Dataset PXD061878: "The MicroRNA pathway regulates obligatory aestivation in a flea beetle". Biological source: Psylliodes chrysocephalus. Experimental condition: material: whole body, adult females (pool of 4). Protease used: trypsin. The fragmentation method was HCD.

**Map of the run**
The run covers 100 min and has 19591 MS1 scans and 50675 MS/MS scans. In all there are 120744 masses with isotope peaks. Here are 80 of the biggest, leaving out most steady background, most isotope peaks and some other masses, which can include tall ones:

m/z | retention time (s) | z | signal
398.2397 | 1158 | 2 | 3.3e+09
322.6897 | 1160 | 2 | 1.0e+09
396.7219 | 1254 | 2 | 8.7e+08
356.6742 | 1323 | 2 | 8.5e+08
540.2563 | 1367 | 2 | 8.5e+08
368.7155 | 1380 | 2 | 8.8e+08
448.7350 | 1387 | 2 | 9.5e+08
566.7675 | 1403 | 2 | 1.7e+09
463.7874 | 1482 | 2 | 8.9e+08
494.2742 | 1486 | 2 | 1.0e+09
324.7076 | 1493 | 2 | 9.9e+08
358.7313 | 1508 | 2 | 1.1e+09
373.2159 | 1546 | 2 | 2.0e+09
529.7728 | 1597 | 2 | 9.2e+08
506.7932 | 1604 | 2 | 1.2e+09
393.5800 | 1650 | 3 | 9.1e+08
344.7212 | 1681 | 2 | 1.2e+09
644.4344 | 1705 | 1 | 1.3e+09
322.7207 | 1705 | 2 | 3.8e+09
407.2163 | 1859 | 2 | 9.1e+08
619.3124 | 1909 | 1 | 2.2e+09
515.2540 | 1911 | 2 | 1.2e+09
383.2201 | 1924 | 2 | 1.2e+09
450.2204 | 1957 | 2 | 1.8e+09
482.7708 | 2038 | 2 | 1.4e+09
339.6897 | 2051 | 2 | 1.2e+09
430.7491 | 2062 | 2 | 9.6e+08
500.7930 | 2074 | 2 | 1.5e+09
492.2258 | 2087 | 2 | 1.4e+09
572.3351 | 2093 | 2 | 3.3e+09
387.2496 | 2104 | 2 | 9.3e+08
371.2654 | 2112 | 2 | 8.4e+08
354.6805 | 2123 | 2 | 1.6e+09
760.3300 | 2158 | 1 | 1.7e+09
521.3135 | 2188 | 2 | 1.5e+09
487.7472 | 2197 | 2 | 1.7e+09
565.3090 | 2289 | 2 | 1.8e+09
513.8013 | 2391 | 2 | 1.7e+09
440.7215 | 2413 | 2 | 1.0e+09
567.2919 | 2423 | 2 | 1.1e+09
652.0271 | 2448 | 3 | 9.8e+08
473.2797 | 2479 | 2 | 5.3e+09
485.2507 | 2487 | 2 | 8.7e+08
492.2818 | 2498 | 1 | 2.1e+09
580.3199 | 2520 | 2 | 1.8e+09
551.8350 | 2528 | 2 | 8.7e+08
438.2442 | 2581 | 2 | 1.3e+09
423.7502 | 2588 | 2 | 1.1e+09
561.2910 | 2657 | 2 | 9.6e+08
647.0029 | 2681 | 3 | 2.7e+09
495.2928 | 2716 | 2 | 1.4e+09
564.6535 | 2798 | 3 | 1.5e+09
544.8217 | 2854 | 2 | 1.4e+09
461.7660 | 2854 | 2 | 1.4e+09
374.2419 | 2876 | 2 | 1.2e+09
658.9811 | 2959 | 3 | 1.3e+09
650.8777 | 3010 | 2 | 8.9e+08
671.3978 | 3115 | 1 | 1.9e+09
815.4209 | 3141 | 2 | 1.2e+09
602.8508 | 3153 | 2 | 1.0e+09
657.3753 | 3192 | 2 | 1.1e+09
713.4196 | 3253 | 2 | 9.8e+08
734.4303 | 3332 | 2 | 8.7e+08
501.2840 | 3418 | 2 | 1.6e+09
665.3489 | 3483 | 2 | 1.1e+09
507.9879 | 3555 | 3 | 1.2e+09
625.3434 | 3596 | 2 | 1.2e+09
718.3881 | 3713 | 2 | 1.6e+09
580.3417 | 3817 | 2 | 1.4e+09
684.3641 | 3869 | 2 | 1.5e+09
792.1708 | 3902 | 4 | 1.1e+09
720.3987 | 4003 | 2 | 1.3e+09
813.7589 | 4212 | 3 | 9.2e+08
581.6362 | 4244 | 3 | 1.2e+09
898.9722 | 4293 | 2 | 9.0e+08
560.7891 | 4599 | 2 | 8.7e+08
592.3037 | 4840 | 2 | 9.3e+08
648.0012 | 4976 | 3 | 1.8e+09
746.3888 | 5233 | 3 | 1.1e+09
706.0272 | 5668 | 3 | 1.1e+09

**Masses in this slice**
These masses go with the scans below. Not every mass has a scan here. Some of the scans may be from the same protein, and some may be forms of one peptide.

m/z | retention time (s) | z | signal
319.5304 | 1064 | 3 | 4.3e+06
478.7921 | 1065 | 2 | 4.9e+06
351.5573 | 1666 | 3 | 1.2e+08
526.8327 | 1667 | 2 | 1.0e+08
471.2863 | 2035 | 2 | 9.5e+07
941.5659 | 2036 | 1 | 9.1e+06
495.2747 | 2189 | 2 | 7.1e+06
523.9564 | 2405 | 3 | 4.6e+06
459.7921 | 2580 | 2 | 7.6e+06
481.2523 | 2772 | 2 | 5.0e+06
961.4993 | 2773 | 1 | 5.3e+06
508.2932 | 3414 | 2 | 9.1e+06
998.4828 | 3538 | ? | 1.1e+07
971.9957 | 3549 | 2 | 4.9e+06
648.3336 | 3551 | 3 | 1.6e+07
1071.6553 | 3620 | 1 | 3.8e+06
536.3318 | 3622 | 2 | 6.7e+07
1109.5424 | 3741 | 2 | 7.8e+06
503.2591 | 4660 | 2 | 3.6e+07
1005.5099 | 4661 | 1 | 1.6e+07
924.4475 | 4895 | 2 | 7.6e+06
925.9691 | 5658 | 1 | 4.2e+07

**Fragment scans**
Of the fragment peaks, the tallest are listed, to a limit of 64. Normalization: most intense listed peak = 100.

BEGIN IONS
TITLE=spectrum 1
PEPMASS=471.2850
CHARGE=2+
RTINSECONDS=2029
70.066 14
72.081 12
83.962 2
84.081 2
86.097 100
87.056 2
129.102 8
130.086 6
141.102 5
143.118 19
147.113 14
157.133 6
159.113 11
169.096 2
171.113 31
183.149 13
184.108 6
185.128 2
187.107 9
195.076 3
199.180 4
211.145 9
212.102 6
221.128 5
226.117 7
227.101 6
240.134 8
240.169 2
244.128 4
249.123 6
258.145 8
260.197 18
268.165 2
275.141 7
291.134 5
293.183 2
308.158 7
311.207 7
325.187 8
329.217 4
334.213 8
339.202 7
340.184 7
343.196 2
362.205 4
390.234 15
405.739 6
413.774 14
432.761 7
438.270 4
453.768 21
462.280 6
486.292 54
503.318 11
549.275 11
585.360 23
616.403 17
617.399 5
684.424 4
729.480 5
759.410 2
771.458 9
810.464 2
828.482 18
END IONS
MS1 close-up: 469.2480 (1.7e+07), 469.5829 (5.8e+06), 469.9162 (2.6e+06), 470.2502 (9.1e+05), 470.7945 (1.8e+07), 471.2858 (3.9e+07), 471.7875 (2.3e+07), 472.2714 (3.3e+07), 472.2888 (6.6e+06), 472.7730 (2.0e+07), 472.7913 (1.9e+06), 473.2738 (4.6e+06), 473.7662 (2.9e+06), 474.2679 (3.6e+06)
Possible sequences: {"LGSVVPELK": 0.99}
From: Multifunctional fusion protein (PSYICH_LOCUS15693, A0A9P0GGQ2)
Labelled peaks: 86.097 (immonium L/I), 486.292 (y4), 171.113 (b2), 585.360 (y5), 143.118 (a2), 828.482 (y8), 260.197 (y2), 70.066 (immonium P), 147.113 (y1), 72.081 (immonium V), 159.113 (int(SV-CO)), 187.107 (int(SV)), 771.458 (y7), 258.145 (b3), 129.102 (y1-H2O), 240.134 (b3-H2O), 226.117 (int(GSV-H2O)), 339.202 (b4-H2O), 340.184 (int(PEL)), 462.280 (p-H2O++), 405.739 (y8-H2O++), 130.086 (y1-NH3), 227.101 (int(PE)), 244.128 (int(GSV)), 684.424 (y6), 438.270 (b5-H2O), 810.464 (y8-H2O), 343.196 (int(GSVV)), 84.081 (immonium K-NH3), 293.183 (y5++), 169.096 (int(SV-H2O))

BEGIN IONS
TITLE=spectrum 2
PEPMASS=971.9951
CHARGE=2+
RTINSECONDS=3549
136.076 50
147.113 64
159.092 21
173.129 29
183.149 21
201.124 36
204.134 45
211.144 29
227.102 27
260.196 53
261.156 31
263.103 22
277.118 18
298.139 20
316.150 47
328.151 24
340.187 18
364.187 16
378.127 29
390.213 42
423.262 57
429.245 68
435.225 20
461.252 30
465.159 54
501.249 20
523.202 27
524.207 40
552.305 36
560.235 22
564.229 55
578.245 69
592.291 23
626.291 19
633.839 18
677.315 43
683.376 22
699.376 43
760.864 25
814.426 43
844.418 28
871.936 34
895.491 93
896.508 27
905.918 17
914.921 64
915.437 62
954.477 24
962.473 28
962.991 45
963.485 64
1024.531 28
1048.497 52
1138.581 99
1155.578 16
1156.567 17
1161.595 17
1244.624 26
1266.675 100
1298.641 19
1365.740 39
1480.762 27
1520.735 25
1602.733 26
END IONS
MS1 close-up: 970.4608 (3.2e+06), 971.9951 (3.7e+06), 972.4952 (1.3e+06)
Possible sequences: {"ISDFDVKNEPVFEYLK": 0.99}
From: Multifunctional fusion protein (PSYICH_LOCUS15693, A0A9P0GGQ2)
Labelled peaks: 1266.675 (y10), 1138.581 (y9), 895.491 (y7), 578.245 (b5), 147.113 (y1), 963.485 (p-NH3++), 423.262 (y3), 465.159 (int(SDFD)), 260.196 (y2), 1048.497 (b9), 136.076 (immonium Y), 316.150 (b3), 962.991 (p-H2O++), 677.315 (b6), 814.426 (y13++), 699.376 (y5), 1365.740 (y11), 552.305 (y4), 201.124 (b2), 871.936 (y14++), 173.129 (a2), 1024.531 (y8), 1480.762 (y12), 227.102 (int(EP)), 1244.624 (b11), 760.864 (b13++), 1520.735 (b13), 560.235 (b5-H2O), 263.103 (int(DF)), 683.376 (y11++), 298.139 (b3-H2O), 633.839 (y10++), 277.118 (int(FE))

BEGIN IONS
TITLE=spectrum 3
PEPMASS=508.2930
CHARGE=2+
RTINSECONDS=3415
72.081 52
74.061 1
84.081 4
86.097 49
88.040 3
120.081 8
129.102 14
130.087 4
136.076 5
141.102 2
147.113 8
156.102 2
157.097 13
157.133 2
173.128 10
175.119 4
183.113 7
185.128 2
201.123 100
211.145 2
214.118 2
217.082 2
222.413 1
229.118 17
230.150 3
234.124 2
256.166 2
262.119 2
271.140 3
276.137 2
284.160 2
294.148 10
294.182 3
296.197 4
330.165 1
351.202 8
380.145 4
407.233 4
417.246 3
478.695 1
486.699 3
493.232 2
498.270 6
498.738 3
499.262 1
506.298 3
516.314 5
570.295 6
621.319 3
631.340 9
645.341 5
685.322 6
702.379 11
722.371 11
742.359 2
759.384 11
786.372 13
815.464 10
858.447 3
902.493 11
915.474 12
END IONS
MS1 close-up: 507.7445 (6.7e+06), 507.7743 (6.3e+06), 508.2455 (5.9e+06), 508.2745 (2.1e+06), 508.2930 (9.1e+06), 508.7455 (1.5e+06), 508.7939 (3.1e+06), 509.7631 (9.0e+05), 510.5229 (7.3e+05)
Possible sequences: {"ISLADVLER": 0.99}
From: Aminopeptidase (PSYICH_LOCUS3205, A0A9P0G6J7)
Labelled peaks: 201.123 (b2), 72.081 (immonium V), 86.097 (immonium L/I), 702.379 (y6), 902.493 (y8), 173.128 (a2), 815.464 (y7), 631.340 (y5), 183.113 (b2-H2O), 516.314 (y4), 175.119 (y1), 296.197 (b3-H2O), 88.040 (immonium D), 417.246 (y3), 157.133 (int(LA-CO)), 185.128 (int(LA))
Probably mixed in: VGVNFFGFK (2+), giving 147.113 (y1), 157.097 (b2), 256.166 (b3), 294.182 (y2), 351.202 (y3), 498.270 (y4), 645.341 (y5), 759.384 (y6), 858.447 (y7), 915.474 (y8)

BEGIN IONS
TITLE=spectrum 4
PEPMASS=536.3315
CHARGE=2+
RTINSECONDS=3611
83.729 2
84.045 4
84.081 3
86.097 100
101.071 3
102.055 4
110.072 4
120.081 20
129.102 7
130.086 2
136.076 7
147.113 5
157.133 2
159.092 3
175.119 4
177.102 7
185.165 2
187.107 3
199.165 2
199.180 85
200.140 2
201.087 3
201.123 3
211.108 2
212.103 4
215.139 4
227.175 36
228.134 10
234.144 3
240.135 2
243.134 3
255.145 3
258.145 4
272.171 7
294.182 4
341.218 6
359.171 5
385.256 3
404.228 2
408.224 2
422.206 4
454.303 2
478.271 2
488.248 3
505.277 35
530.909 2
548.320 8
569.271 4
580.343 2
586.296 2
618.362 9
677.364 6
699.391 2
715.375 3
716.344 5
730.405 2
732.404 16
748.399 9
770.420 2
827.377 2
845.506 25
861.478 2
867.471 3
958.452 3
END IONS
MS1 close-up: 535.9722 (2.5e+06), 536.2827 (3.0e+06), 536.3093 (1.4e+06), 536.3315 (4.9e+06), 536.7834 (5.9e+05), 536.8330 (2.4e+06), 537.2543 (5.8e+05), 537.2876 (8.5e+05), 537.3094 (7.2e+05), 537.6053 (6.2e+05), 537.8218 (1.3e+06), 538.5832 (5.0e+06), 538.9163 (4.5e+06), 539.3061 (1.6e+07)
Possible sequences: {"LIINLPNFK": 0.99}
From: Proteasome subunit beta (PSYICH_LOCUS4045, A0A9P0CL60)
Labelled peaks: 86.097 (immonium L/I), 199.180 (a2), 227.175 (b2), 505.277 (y4), 120.081 (immonium F), 732.404 (y6), 228.134 (int(IN)), 618.362 (y5), 129.102 (y1-H2O), 341.218 (int(IIN)), 147.113 (y1), 359.171 (int(PNF)), 212.103 (int(PN)), 294.182 (y2), 715.375 (y6-NH3), 488.248 (y4-NH3), 84.081 (immonium K-NH3), 408.224 (y3), 130.086 (y1-NH3), 200.140 (int(IN-CO)), 454.303 (b4)

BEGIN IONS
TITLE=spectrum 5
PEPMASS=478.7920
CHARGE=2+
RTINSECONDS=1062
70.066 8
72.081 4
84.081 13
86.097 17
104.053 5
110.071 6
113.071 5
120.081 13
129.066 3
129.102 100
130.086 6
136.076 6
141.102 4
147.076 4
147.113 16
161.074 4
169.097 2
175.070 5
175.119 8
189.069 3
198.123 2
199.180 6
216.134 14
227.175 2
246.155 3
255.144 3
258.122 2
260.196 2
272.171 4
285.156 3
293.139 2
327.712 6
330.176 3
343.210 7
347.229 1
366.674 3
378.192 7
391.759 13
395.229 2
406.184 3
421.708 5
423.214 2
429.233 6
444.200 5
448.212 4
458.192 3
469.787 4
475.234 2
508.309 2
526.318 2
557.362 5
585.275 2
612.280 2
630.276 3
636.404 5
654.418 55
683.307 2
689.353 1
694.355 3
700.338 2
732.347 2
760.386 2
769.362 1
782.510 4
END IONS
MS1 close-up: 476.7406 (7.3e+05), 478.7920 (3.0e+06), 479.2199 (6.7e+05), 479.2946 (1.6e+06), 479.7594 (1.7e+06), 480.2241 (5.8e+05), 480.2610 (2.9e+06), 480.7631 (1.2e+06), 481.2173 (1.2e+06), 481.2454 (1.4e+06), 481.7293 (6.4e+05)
Possible sequences: {"SSKPPLSLK": 0.99}
From: Acyl carrier protein (PSYICH_LOCUS10494, A0A9P0D144)
Labelled peaks: 129.102 (y1-H2O), 654.418 (y6), 86.097 (immonium L/I), 147.113 (y1), 84.081 (immonium K-NH3), 391.759 (y7++), 70.066 (immonium P), 327.712 (y6++), 130.086 (y1-NH3), 557.362 (y5), 175.070 (b2), 636.404 (y6-H2O), 469.787 (p-H2O++), 147.076 (a2), 782.510 (y7), 285.156 (b3-H2O), 508.309 (int(PPLSL)), 395.229 (int(PPLS)), 260.196 (y2), 347.229 (y3)

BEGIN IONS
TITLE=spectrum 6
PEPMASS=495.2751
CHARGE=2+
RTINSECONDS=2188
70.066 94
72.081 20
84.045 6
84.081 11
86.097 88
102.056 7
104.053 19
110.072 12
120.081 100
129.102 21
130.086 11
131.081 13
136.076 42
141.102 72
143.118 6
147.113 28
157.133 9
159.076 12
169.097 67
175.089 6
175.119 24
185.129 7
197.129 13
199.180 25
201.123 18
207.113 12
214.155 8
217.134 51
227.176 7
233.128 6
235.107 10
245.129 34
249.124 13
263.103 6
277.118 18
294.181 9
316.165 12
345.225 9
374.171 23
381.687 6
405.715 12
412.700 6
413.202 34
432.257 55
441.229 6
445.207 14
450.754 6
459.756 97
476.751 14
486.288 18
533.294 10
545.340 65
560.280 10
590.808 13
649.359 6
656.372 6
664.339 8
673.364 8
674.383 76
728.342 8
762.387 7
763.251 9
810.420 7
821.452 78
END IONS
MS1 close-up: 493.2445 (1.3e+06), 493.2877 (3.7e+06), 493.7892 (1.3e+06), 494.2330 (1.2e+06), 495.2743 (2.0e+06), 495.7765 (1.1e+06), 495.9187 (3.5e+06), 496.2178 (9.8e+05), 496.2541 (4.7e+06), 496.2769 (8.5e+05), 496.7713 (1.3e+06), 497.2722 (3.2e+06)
Possible sequences: {"APFEISVAR": 0.99}
From: Aminopeptidase (PSYICH_LOCUS3205, A0A9P0G6J7)
Labelled peaks: 120.081 (immonium F), 459.756 (y8++), 70.066 (immonium P), 86.097 (immonium L/I), 821.452 (y7), 674.383 (y6), 141.102 (a2), 169.097 (b2), 545.340 (y5), 432.257 (y4), 217.134 (int(PF-CO)), 245.129 (int(PF)), 175.119 (y1), 374.171 (int(PFE)), 72.081 (immonium V), 201.123 (int(IS)), 277.118 (int(FE)), 445.207 (b4), 249.124 (int(FE-CO)), 316.165 (b3), 345.225 (y3), 102.056 (immonium E), 84.045 (immonium E-H2O), 450.754 (y8-H2O++), 656.372 (y6-H2O)

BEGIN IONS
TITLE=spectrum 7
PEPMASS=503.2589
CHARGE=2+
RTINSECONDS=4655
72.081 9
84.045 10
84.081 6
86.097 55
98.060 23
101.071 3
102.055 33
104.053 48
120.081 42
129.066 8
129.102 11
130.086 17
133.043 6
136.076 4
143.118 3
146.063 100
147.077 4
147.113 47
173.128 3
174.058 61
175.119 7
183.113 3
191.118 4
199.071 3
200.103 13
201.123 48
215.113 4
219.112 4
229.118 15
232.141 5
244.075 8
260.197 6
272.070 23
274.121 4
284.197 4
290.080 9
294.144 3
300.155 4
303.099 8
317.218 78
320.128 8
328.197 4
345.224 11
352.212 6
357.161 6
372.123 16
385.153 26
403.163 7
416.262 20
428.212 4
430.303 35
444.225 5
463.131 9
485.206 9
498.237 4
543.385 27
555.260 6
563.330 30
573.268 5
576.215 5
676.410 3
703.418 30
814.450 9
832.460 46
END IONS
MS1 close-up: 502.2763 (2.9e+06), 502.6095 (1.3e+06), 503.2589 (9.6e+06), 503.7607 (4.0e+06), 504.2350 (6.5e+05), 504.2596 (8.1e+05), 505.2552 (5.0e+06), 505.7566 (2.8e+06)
Possible sequences: {"(+42.01)-MEC(+57.02)LLGIK": 0.99}
From: Proteasome subunit beta (PSYICH_LOCUS4045, A0A9P0CL60)
Labelled peaks: 146.063 (a1), 317.218 (y3), 174.058 (b1), 86.097 (immonium L/I), 104.053 (immonium M), 147.113 (y1), 832.460 (y7), 430.303 (y4), 102.055 (immonium E), 703.418 (y6), 543.385 (y5), 385.153 (int(EC(+57.02)L-H2O)), 272.070 (int(EC(+57.02)-H2O)), 130.086 (y1-NH3), 129.102 (y1-H2O), 84.045 (immonium E-H2O), 814.450 (y7-H2O), 290.080 (int(EC(+57.02))), 463.131 (b3), 303.099 (b2), 403.163 (int(EC(+57.02)L)), 260.197 (y2), 84.081 (immonium K-NH3), 133.043 (immonium C(cam)), 352.212 (y6++), 444.225 (int(C(+57.02)LLG)), 576.215 (b4), 274.121 (int(C(+57.02)L)), 284.197 (int(LLG))

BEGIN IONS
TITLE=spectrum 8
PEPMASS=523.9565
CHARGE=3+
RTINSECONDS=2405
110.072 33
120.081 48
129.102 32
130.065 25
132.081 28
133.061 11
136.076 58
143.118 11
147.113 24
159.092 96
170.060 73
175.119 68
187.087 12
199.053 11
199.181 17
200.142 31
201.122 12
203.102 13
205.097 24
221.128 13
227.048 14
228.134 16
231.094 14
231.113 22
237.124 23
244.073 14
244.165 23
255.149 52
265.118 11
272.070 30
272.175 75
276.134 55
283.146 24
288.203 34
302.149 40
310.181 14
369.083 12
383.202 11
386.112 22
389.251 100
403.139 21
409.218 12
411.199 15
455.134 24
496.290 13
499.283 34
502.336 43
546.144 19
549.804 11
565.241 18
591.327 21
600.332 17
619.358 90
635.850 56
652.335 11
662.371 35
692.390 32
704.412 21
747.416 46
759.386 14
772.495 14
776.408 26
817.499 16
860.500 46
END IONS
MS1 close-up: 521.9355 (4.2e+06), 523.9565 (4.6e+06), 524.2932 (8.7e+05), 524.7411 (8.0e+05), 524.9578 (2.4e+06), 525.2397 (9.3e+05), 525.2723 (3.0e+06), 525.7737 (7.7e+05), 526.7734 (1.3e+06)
Possible sequences: {"WLATTHLQPLYAR": 0.99}
From: Aminopeptidase (PSYICH_LOCUS3205, A0A9P0G6J7)
Labelled peaks: 159.092 (immonium W), 619.358 (y5), 272.175 (a2), 175.119 (y1), 136.076 (immonium Y), 635.850 (y11++), 747.416 (y6), 860.500 (y7), 499.283 (y8++), 110.072 (immonium H), 692.390 (y12++), 591.327 (y10-H2O++), 600.332 (y10++), 411.199 (int(ATTH)), 310.181 (y5++), 409.218 (y3), 549.804 (y9++)

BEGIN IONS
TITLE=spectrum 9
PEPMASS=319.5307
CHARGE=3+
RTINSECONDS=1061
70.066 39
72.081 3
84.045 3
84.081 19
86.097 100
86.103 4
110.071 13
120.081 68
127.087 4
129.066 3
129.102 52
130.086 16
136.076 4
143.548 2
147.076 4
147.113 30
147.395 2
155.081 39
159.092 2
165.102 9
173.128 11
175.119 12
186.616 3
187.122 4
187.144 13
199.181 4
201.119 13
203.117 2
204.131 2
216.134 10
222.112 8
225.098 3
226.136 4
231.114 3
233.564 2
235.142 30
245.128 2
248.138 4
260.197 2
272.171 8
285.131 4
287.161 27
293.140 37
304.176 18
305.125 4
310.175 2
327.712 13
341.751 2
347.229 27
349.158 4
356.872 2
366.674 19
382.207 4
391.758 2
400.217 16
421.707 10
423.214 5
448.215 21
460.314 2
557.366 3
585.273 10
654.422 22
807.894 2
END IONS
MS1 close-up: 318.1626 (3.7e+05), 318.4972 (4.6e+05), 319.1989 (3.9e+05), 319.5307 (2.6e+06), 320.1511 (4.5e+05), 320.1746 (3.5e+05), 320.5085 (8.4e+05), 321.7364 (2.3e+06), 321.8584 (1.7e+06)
The same neutral mass as scan 5, at another charge and at about the same time. Recurring here: scan 5's y1, y2, y3, y5, y6, y6++ and y7++.
Possible sequences: {"SSKPPLSLK": 0.99}
From: Acyl carrier protein (PSYICH_LOCUS10494, A0A9P0D144)
Labelled peaks: 86.097 (immonium L/I), 129.102 (y1-H2O), 70.066 (immonium P), 147.113 (y1), 347.229 (y3), 654.422 (y6), 84.081 (immonium K-NH3), 400.217 (b4), 130.086 (y1-NH3), 327.712 (y6++), 147.076 (a2), 382.207 (b4-H2O), 557.366 (y5), 391.758 (y7++), 460.314 (y4), 260.197 (y2)

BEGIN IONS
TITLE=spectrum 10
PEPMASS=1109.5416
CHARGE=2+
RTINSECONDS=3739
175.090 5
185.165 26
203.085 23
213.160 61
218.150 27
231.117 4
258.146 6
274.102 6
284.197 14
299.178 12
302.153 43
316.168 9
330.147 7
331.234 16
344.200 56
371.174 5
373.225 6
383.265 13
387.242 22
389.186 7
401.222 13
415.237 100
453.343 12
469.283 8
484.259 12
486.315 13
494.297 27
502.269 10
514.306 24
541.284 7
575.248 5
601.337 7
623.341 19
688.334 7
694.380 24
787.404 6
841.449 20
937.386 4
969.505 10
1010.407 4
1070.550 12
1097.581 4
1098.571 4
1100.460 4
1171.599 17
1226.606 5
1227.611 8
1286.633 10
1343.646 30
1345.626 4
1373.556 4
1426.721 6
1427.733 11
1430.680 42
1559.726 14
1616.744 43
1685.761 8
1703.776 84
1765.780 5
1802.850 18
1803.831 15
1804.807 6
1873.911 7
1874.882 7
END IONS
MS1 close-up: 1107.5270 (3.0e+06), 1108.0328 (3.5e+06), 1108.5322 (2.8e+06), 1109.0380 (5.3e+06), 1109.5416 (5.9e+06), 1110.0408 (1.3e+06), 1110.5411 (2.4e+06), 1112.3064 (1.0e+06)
Possible sequences: {"LVMAVSGESGDTTQFAEYIAK with an M+1 precursor": 0.99}
From: Proteasome subunit beta (PSYICH_LOCUS4045, A0A9P0CL60)
Labelled peaks: 415.237 (b4), 1703.776 (y16), 213.160 (b2), 344.200 (b3), 1616.744 (y15), 302.153 (int(VMA)), 1430.680 (y13), 1343.646 (y12), 494.297 (y4), 218.150 (y2), 185.165 (a2), 514.306 (b5), 694.380 (y6), 203.085 (int(MA)), 387.242 (a4), 841.449 (y7), 623.341 (y5), 1802.850 (y17), 1171.599 (y10), 331.234 (y3), 1559.726 (y14), 401.222 (int(VMAV)), 486.315 (a5), 1070.550 (y9), 969.505 (y8), 1286.633 (y11), 1685.761 (y16-H2O), 601.337 (b6), 389.186 (int(MAVS)), 274.102 (int(SGE)), 787.404 (b8), 258.146 (int(AVS)), 175.090 (int(MA-CO)), 231.117 (int(VM))

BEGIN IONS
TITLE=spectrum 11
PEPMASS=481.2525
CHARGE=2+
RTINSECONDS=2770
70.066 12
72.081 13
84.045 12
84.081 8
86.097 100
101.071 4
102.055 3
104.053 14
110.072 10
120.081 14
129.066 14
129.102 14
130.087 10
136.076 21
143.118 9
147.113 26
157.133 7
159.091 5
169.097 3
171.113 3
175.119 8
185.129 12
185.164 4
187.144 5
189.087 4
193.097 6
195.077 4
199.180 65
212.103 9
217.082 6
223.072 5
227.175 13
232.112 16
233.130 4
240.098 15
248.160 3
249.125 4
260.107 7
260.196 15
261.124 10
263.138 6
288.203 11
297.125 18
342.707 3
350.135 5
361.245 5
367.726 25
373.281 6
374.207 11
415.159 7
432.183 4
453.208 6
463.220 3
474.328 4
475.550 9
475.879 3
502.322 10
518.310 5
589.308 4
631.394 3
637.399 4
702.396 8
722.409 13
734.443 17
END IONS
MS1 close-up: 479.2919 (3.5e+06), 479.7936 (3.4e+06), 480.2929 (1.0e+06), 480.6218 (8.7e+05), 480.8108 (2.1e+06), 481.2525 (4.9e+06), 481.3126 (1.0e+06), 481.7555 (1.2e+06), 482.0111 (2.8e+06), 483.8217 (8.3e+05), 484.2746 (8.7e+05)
Possible sequences: {"(-17.03)-QQGYELLK": 0.99}
From: Proteasome subunit beta (PSYICH_LOCUS4045, A0A9P0CL60)
Labelled peaks: 86.097 (immonium L/I), 147.113 (y1), 136.076 (immonium Y), 240.098 (b2), 260.196 (y2), 129.102 (y1-H2O), 722.409 (y6), 84.045 (a1), 130.087 (y1-NH3), 502.322 (y4), 212.103 (a2), 84.081 (immonium K-NH3), 373.281 (y3), 350.135 (int(GYE)), 223.072 (b2-NH3), 101.071 (immonium Q), 102.055 (immonium E), 463.220 (int(GYEL))

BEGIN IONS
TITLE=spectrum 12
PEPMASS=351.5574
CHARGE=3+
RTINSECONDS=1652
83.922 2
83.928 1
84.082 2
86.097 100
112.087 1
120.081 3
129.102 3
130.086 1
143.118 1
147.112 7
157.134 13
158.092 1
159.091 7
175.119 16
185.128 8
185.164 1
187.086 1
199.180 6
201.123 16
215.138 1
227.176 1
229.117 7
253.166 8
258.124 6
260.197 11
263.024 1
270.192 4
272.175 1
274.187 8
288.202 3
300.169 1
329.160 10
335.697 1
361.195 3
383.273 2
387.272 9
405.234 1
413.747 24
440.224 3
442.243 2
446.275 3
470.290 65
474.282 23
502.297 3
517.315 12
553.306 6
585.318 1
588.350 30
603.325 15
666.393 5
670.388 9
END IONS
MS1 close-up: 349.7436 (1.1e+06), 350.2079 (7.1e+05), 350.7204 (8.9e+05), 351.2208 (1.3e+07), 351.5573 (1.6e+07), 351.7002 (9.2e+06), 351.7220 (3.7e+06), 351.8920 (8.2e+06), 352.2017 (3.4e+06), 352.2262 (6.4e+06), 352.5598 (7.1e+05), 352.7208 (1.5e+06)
Possible sequences: {"LLRPADIVR": 0.99}
From: Acyl carrier protein (PSYICH_LOCUS10494, A0A9P0D144)
Labelled peaks: 86.097 (immonium L/I), 470.290 (y8++), 413.747 (y7++), 175.119 (y1), 201.123 (int(DI-CO)), 670.388 (y6), 387.272 (y3), 274.187 (y2), 229.117 (int(DI)), 199.180 (a2), 666.393 (b6), 270.192 (int(LR)), 440.224 (int(RPAD)), 502.297 (y4), 383.273 (b3), 405.234 (y7-NH3++), 112.087 (immonium R-NH3), 227.176 (b2), 158.092 (y1-NH3), 335.697 (y6++)

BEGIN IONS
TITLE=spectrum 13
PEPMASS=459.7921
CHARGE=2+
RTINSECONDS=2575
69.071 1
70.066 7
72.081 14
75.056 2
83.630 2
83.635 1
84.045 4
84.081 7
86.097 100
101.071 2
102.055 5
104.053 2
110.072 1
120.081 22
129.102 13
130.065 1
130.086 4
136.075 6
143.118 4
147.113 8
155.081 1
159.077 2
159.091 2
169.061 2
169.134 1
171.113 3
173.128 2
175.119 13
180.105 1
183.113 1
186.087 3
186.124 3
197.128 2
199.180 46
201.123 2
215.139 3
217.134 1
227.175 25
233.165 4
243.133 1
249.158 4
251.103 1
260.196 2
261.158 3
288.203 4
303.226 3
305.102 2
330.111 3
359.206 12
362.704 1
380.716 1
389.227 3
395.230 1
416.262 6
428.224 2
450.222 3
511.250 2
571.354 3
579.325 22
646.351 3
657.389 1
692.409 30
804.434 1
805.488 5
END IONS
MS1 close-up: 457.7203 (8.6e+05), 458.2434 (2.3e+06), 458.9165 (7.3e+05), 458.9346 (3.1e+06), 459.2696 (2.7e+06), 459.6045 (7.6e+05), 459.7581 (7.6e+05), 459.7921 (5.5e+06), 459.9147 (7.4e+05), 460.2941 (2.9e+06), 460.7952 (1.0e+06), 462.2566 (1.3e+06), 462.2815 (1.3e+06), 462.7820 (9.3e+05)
Possible sequences: {"LLIYQLR": 0.95}
From: Aminopeptidase (PSYICH_LOCUS3205, A0A9P0G6J7)
Labelled peaks: 86.097 (immonium L/I), 199.180 (a2), 692.409 (y5), 227.175 (b2), 579.325 (y4), 175.119 (y1), 136.075 (immonium Y), 416.262 (y3), 805.488 (y6), 288.203 (y2), 84.045 (immonium Q-NH3), 101.071 (immonium Q)

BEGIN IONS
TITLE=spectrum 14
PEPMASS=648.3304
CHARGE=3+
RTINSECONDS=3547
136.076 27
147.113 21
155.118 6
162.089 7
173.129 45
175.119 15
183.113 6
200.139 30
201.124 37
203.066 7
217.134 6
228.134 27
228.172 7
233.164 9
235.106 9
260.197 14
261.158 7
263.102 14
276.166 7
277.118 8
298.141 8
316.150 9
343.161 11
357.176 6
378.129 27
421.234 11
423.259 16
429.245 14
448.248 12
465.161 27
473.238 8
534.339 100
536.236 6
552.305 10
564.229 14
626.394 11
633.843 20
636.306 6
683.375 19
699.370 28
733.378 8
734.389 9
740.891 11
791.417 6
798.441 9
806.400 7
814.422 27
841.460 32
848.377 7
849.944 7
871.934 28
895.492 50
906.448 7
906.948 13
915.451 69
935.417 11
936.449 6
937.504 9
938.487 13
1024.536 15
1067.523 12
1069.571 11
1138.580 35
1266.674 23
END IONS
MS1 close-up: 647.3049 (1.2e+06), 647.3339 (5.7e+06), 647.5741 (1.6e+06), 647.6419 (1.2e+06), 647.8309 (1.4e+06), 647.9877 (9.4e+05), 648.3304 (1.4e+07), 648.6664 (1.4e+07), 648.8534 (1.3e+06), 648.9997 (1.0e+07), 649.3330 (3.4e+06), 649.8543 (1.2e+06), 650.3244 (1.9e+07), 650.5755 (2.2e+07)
Same neutral mass as scan 2, in a different charge state and at about the same time. Shared peaks include scan 2's y7, y8, y9, y10, y10++, y11++, y13++ and y14++.
Possible sequences: {"ISDFDVKNEPVFEYLK": 0.99}
From: Multifunctional fusion protein (PSYICH_LOCUS15693, A0A9P0GGQ2)
Labelled peaks: 915.451 (y15++), 895.492 (y7), 173.129 (a2), 201.124 (b2), 1138.580 (y9), 871.934 (y14++), 699.370 (y5), 136.076 (immonium Y), 465.161 (int(SDFD)), 814.422 (y13++), 378.129 (int(DFD)), 1266.674 (y10), 147.113 (y1), 633.843 (y10++), 683.375 (y11++), 423.259 (y3), 1024.536 (y8), 260.197 (y2), 263.102 (int(DF)), 906.948 (y15-H2O++ iso1), 448.248 (y7++), 740.891 (y12++), 552.305 (y4), 316.150 (b3), 798.441 (y6), 235.106 (int(DF-CO)), 298.141 (b3-H2O), 277.118 (int(FE)), 473.238 (int(EPVF)), 203.066 (int(SD)), 228.172 (int(VK)), 906.448 (y15-H2O++), 183.113 (b2-H2O), 636.306 (int(PVFEY))

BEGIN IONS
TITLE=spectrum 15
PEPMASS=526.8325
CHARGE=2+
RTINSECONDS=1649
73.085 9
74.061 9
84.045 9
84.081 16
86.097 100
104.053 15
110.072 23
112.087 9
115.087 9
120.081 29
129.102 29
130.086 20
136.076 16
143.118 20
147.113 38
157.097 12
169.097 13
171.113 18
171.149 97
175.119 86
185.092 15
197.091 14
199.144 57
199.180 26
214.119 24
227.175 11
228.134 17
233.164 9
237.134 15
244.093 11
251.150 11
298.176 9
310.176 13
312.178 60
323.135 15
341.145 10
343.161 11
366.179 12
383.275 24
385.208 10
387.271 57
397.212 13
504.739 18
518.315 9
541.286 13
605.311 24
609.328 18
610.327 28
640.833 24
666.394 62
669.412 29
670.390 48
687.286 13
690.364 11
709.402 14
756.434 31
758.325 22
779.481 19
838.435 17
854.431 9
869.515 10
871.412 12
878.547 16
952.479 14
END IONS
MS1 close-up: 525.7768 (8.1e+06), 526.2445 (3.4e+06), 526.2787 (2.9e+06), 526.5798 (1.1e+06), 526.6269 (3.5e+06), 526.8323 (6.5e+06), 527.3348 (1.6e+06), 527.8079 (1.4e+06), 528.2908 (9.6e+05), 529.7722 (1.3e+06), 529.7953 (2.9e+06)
The same neutral mass as scan 12, at another charge and at about the same time. Recurring here: scan 12's b2, b3, b6, y1, y3 and y6.
Possible sequences: {"LLRPADIVR": 0.85}
From: Acyl carrier protein (PSYICH_LOCUS10494, A0A9P0D144)
Labelled peaks: 86.097 (immonium L/I), 175.119 (y1), 666.394 (b6), 387.271 (y3), 670.390 (y6), 199.180 (a2), 383.275 (b3), 779.481 (b7), 878.547 (b8), 227.175 (b2), 518.315 (p-NH3++), 112.087 (immonium R-NH3)

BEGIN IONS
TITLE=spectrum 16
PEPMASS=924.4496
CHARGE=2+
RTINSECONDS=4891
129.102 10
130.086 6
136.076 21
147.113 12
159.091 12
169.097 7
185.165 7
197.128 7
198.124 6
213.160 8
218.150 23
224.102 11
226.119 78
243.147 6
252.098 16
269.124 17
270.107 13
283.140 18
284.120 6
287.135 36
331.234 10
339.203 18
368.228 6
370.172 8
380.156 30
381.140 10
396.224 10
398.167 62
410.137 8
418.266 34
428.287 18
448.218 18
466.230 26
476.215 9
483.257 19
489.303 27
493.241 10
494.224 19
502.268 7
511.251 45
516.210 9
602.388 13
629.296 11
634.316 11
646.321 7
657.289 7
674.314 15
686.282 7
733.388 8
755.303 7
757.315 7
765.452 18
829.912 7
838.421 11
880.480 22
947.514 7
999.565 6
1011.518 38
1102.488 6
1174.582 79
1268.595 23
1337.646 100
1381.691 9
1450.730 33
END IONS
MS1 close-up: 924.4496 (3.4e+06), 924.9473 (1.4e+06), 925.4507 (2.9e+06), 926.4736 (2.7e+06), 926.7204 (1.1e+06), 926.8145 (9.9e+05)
Possible sequences: {"DGPQLYYMDYLASIAK": 0.99}
From: Proteasome subunit beta (PSYICH_LOCUS4045, A0A9P0CL60)
Labelled peaks: 1337.646 (y11), 1174.582 (y10), 226.119 (int(PQ)), 398.167 (b4), 511.251 (b5), 1011.518 (y9), 418.266 (y4), 1450.730 (y12), 380.156 (b4-H2O), 489.303 (y5), 218.150 (y2), 880.480 (y8), 136.076 (immonium Y), 483.257 (a5), 494.224 (b5-NH3), 339.203 (int(PQL)), 765.452 (y7), 283.140 (int(GPQ)), 252.098 (b3-H2O), 674.314 (b6), 602.388 (y6), 270.107 (b3), 147.113 (y1), 838.421 (y14++), 381.140 (b4-NH3), 396.224 (int(GPQL)), 129.102 (y1-H2O), 493.241 (b5-H2O), 331.234 (y3), 370.172 (a4), 410.137 (int(YMD)), 829.912 (y14-NH3++), 646.321 (a6), 657.289 (b6-NH3), 502.268 (int(PQLY)), 130.086 (y1-NH3), 198.124 (int(PQ-CO))

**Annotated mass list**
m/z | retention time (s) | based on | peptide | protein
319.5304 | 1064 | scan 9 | SSKPPLSLK | Acyl carrier protein (A0A9P0D144)
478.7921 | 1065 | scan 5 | SSKPPLSLK | Acyl carrier protein (A0A9P0D144)
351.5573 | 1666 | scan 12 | LLRPADIVR | Acyl carrier protein (A0A9P0D144)
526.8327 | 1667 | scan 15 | LLRPADIVR | Acyl carrier protein (A0A9P0D144)
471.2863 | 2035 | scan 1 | LGSVVPELK | Multifunctional fusion protein (A0A9P0GGQ2)
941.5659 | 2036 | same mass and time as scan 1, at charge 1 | LGSVVPELK | Multifunctional fusion protein (A0A9P0GGQ2)
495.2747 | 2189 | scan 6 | APFEISVAR | Aminopeptidase (A0A9P0G6J7)
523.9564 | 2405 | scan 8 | WLATTHLQPLYAR | Aminopeptidase (A0A9P0G6J7)
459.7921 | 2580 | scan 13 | LLIYQLR | Aminopeptidase (A0A9P0G6J7)
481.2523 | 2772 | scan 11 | (-17.03)-QQGYELLK | Proteasome subunit beta (A0A9P0CL60)
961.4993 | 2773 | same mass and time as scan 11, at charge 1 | (-17.03)-QQGYELLK | Proteasome subunit beta (A0A9P0CL60)
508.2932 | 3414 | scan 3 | ISLADVLER | Aminopeptidase (A0A9P0G6J7)
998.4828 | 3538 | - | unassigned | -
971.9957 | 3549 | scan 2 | ISDFDVKNEPVFEYLK | Multifunctional fusion protein (A0A9P0GGQ2)
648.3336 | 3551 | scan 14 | ISDFDVKNEPVFEYLK | Multifunctional fusion protein (A0A9P0GGQ2)
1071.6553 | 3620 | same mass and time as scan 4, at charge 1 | LIINLPNFK | Proteasome subunit beta (A0A9P0CL60)
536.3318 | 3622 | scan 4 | LIINLPNFK | Proteasome subunit beta (A0A9P0CL60)
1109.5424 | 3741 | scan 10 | LVMAVSGESGDTTQFAEYIAK with an M+1 precursor | Proteasome subunit beta (A0A9P0CL60)
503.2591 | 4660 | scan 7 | (+42.01)-MEC(+57.02)LLGIK | Proteasome subunit beta (A0A9P0CL60)
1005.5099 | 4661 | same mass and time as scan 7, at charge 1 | (+42.01)-MEC(+57.02)LLGIK | Proteasome subunit beta (A0A9P0CL60)
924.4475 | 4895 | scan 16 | DGPQLYYMDYLASIAK | Proteasome subunit beta (A0A9P0CL60)
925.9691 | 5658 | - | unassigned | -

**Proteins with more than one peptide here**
- Scans 1, 2 and 14: 2 peptides of Multifunctional fusion protein (PSYICH_LOCUS15693, A0A9P0GGQ2). These scans cover residues 21-45 of its 568 residues.
- Scans 3, 6, 8 and 13: 4 peptides of Aminopeptidase (PSYICH_LOCUS3205, A0A9P0G6J7). These scans cover residues 254-262, 297-309, 322-330 and 727-733 of its 1051 residues.
- Scans 4, 7, 10, 11 and 16: 5 peptides of Proteasome subunit beta (PSYICH_LOCUS4045, A0A9P0CL60). These scans cover residues 1-8, 42-62, 111-126, 154-161 and 171-179 of its 200 residues.
- Scans 5, 9, 12 and 15: 2 peptides of Acyl carrier protein (PSYICH_LOCUS10494, A0A9P0D144). These scans cover residues 65-73 and 134-142 of its 152 residues.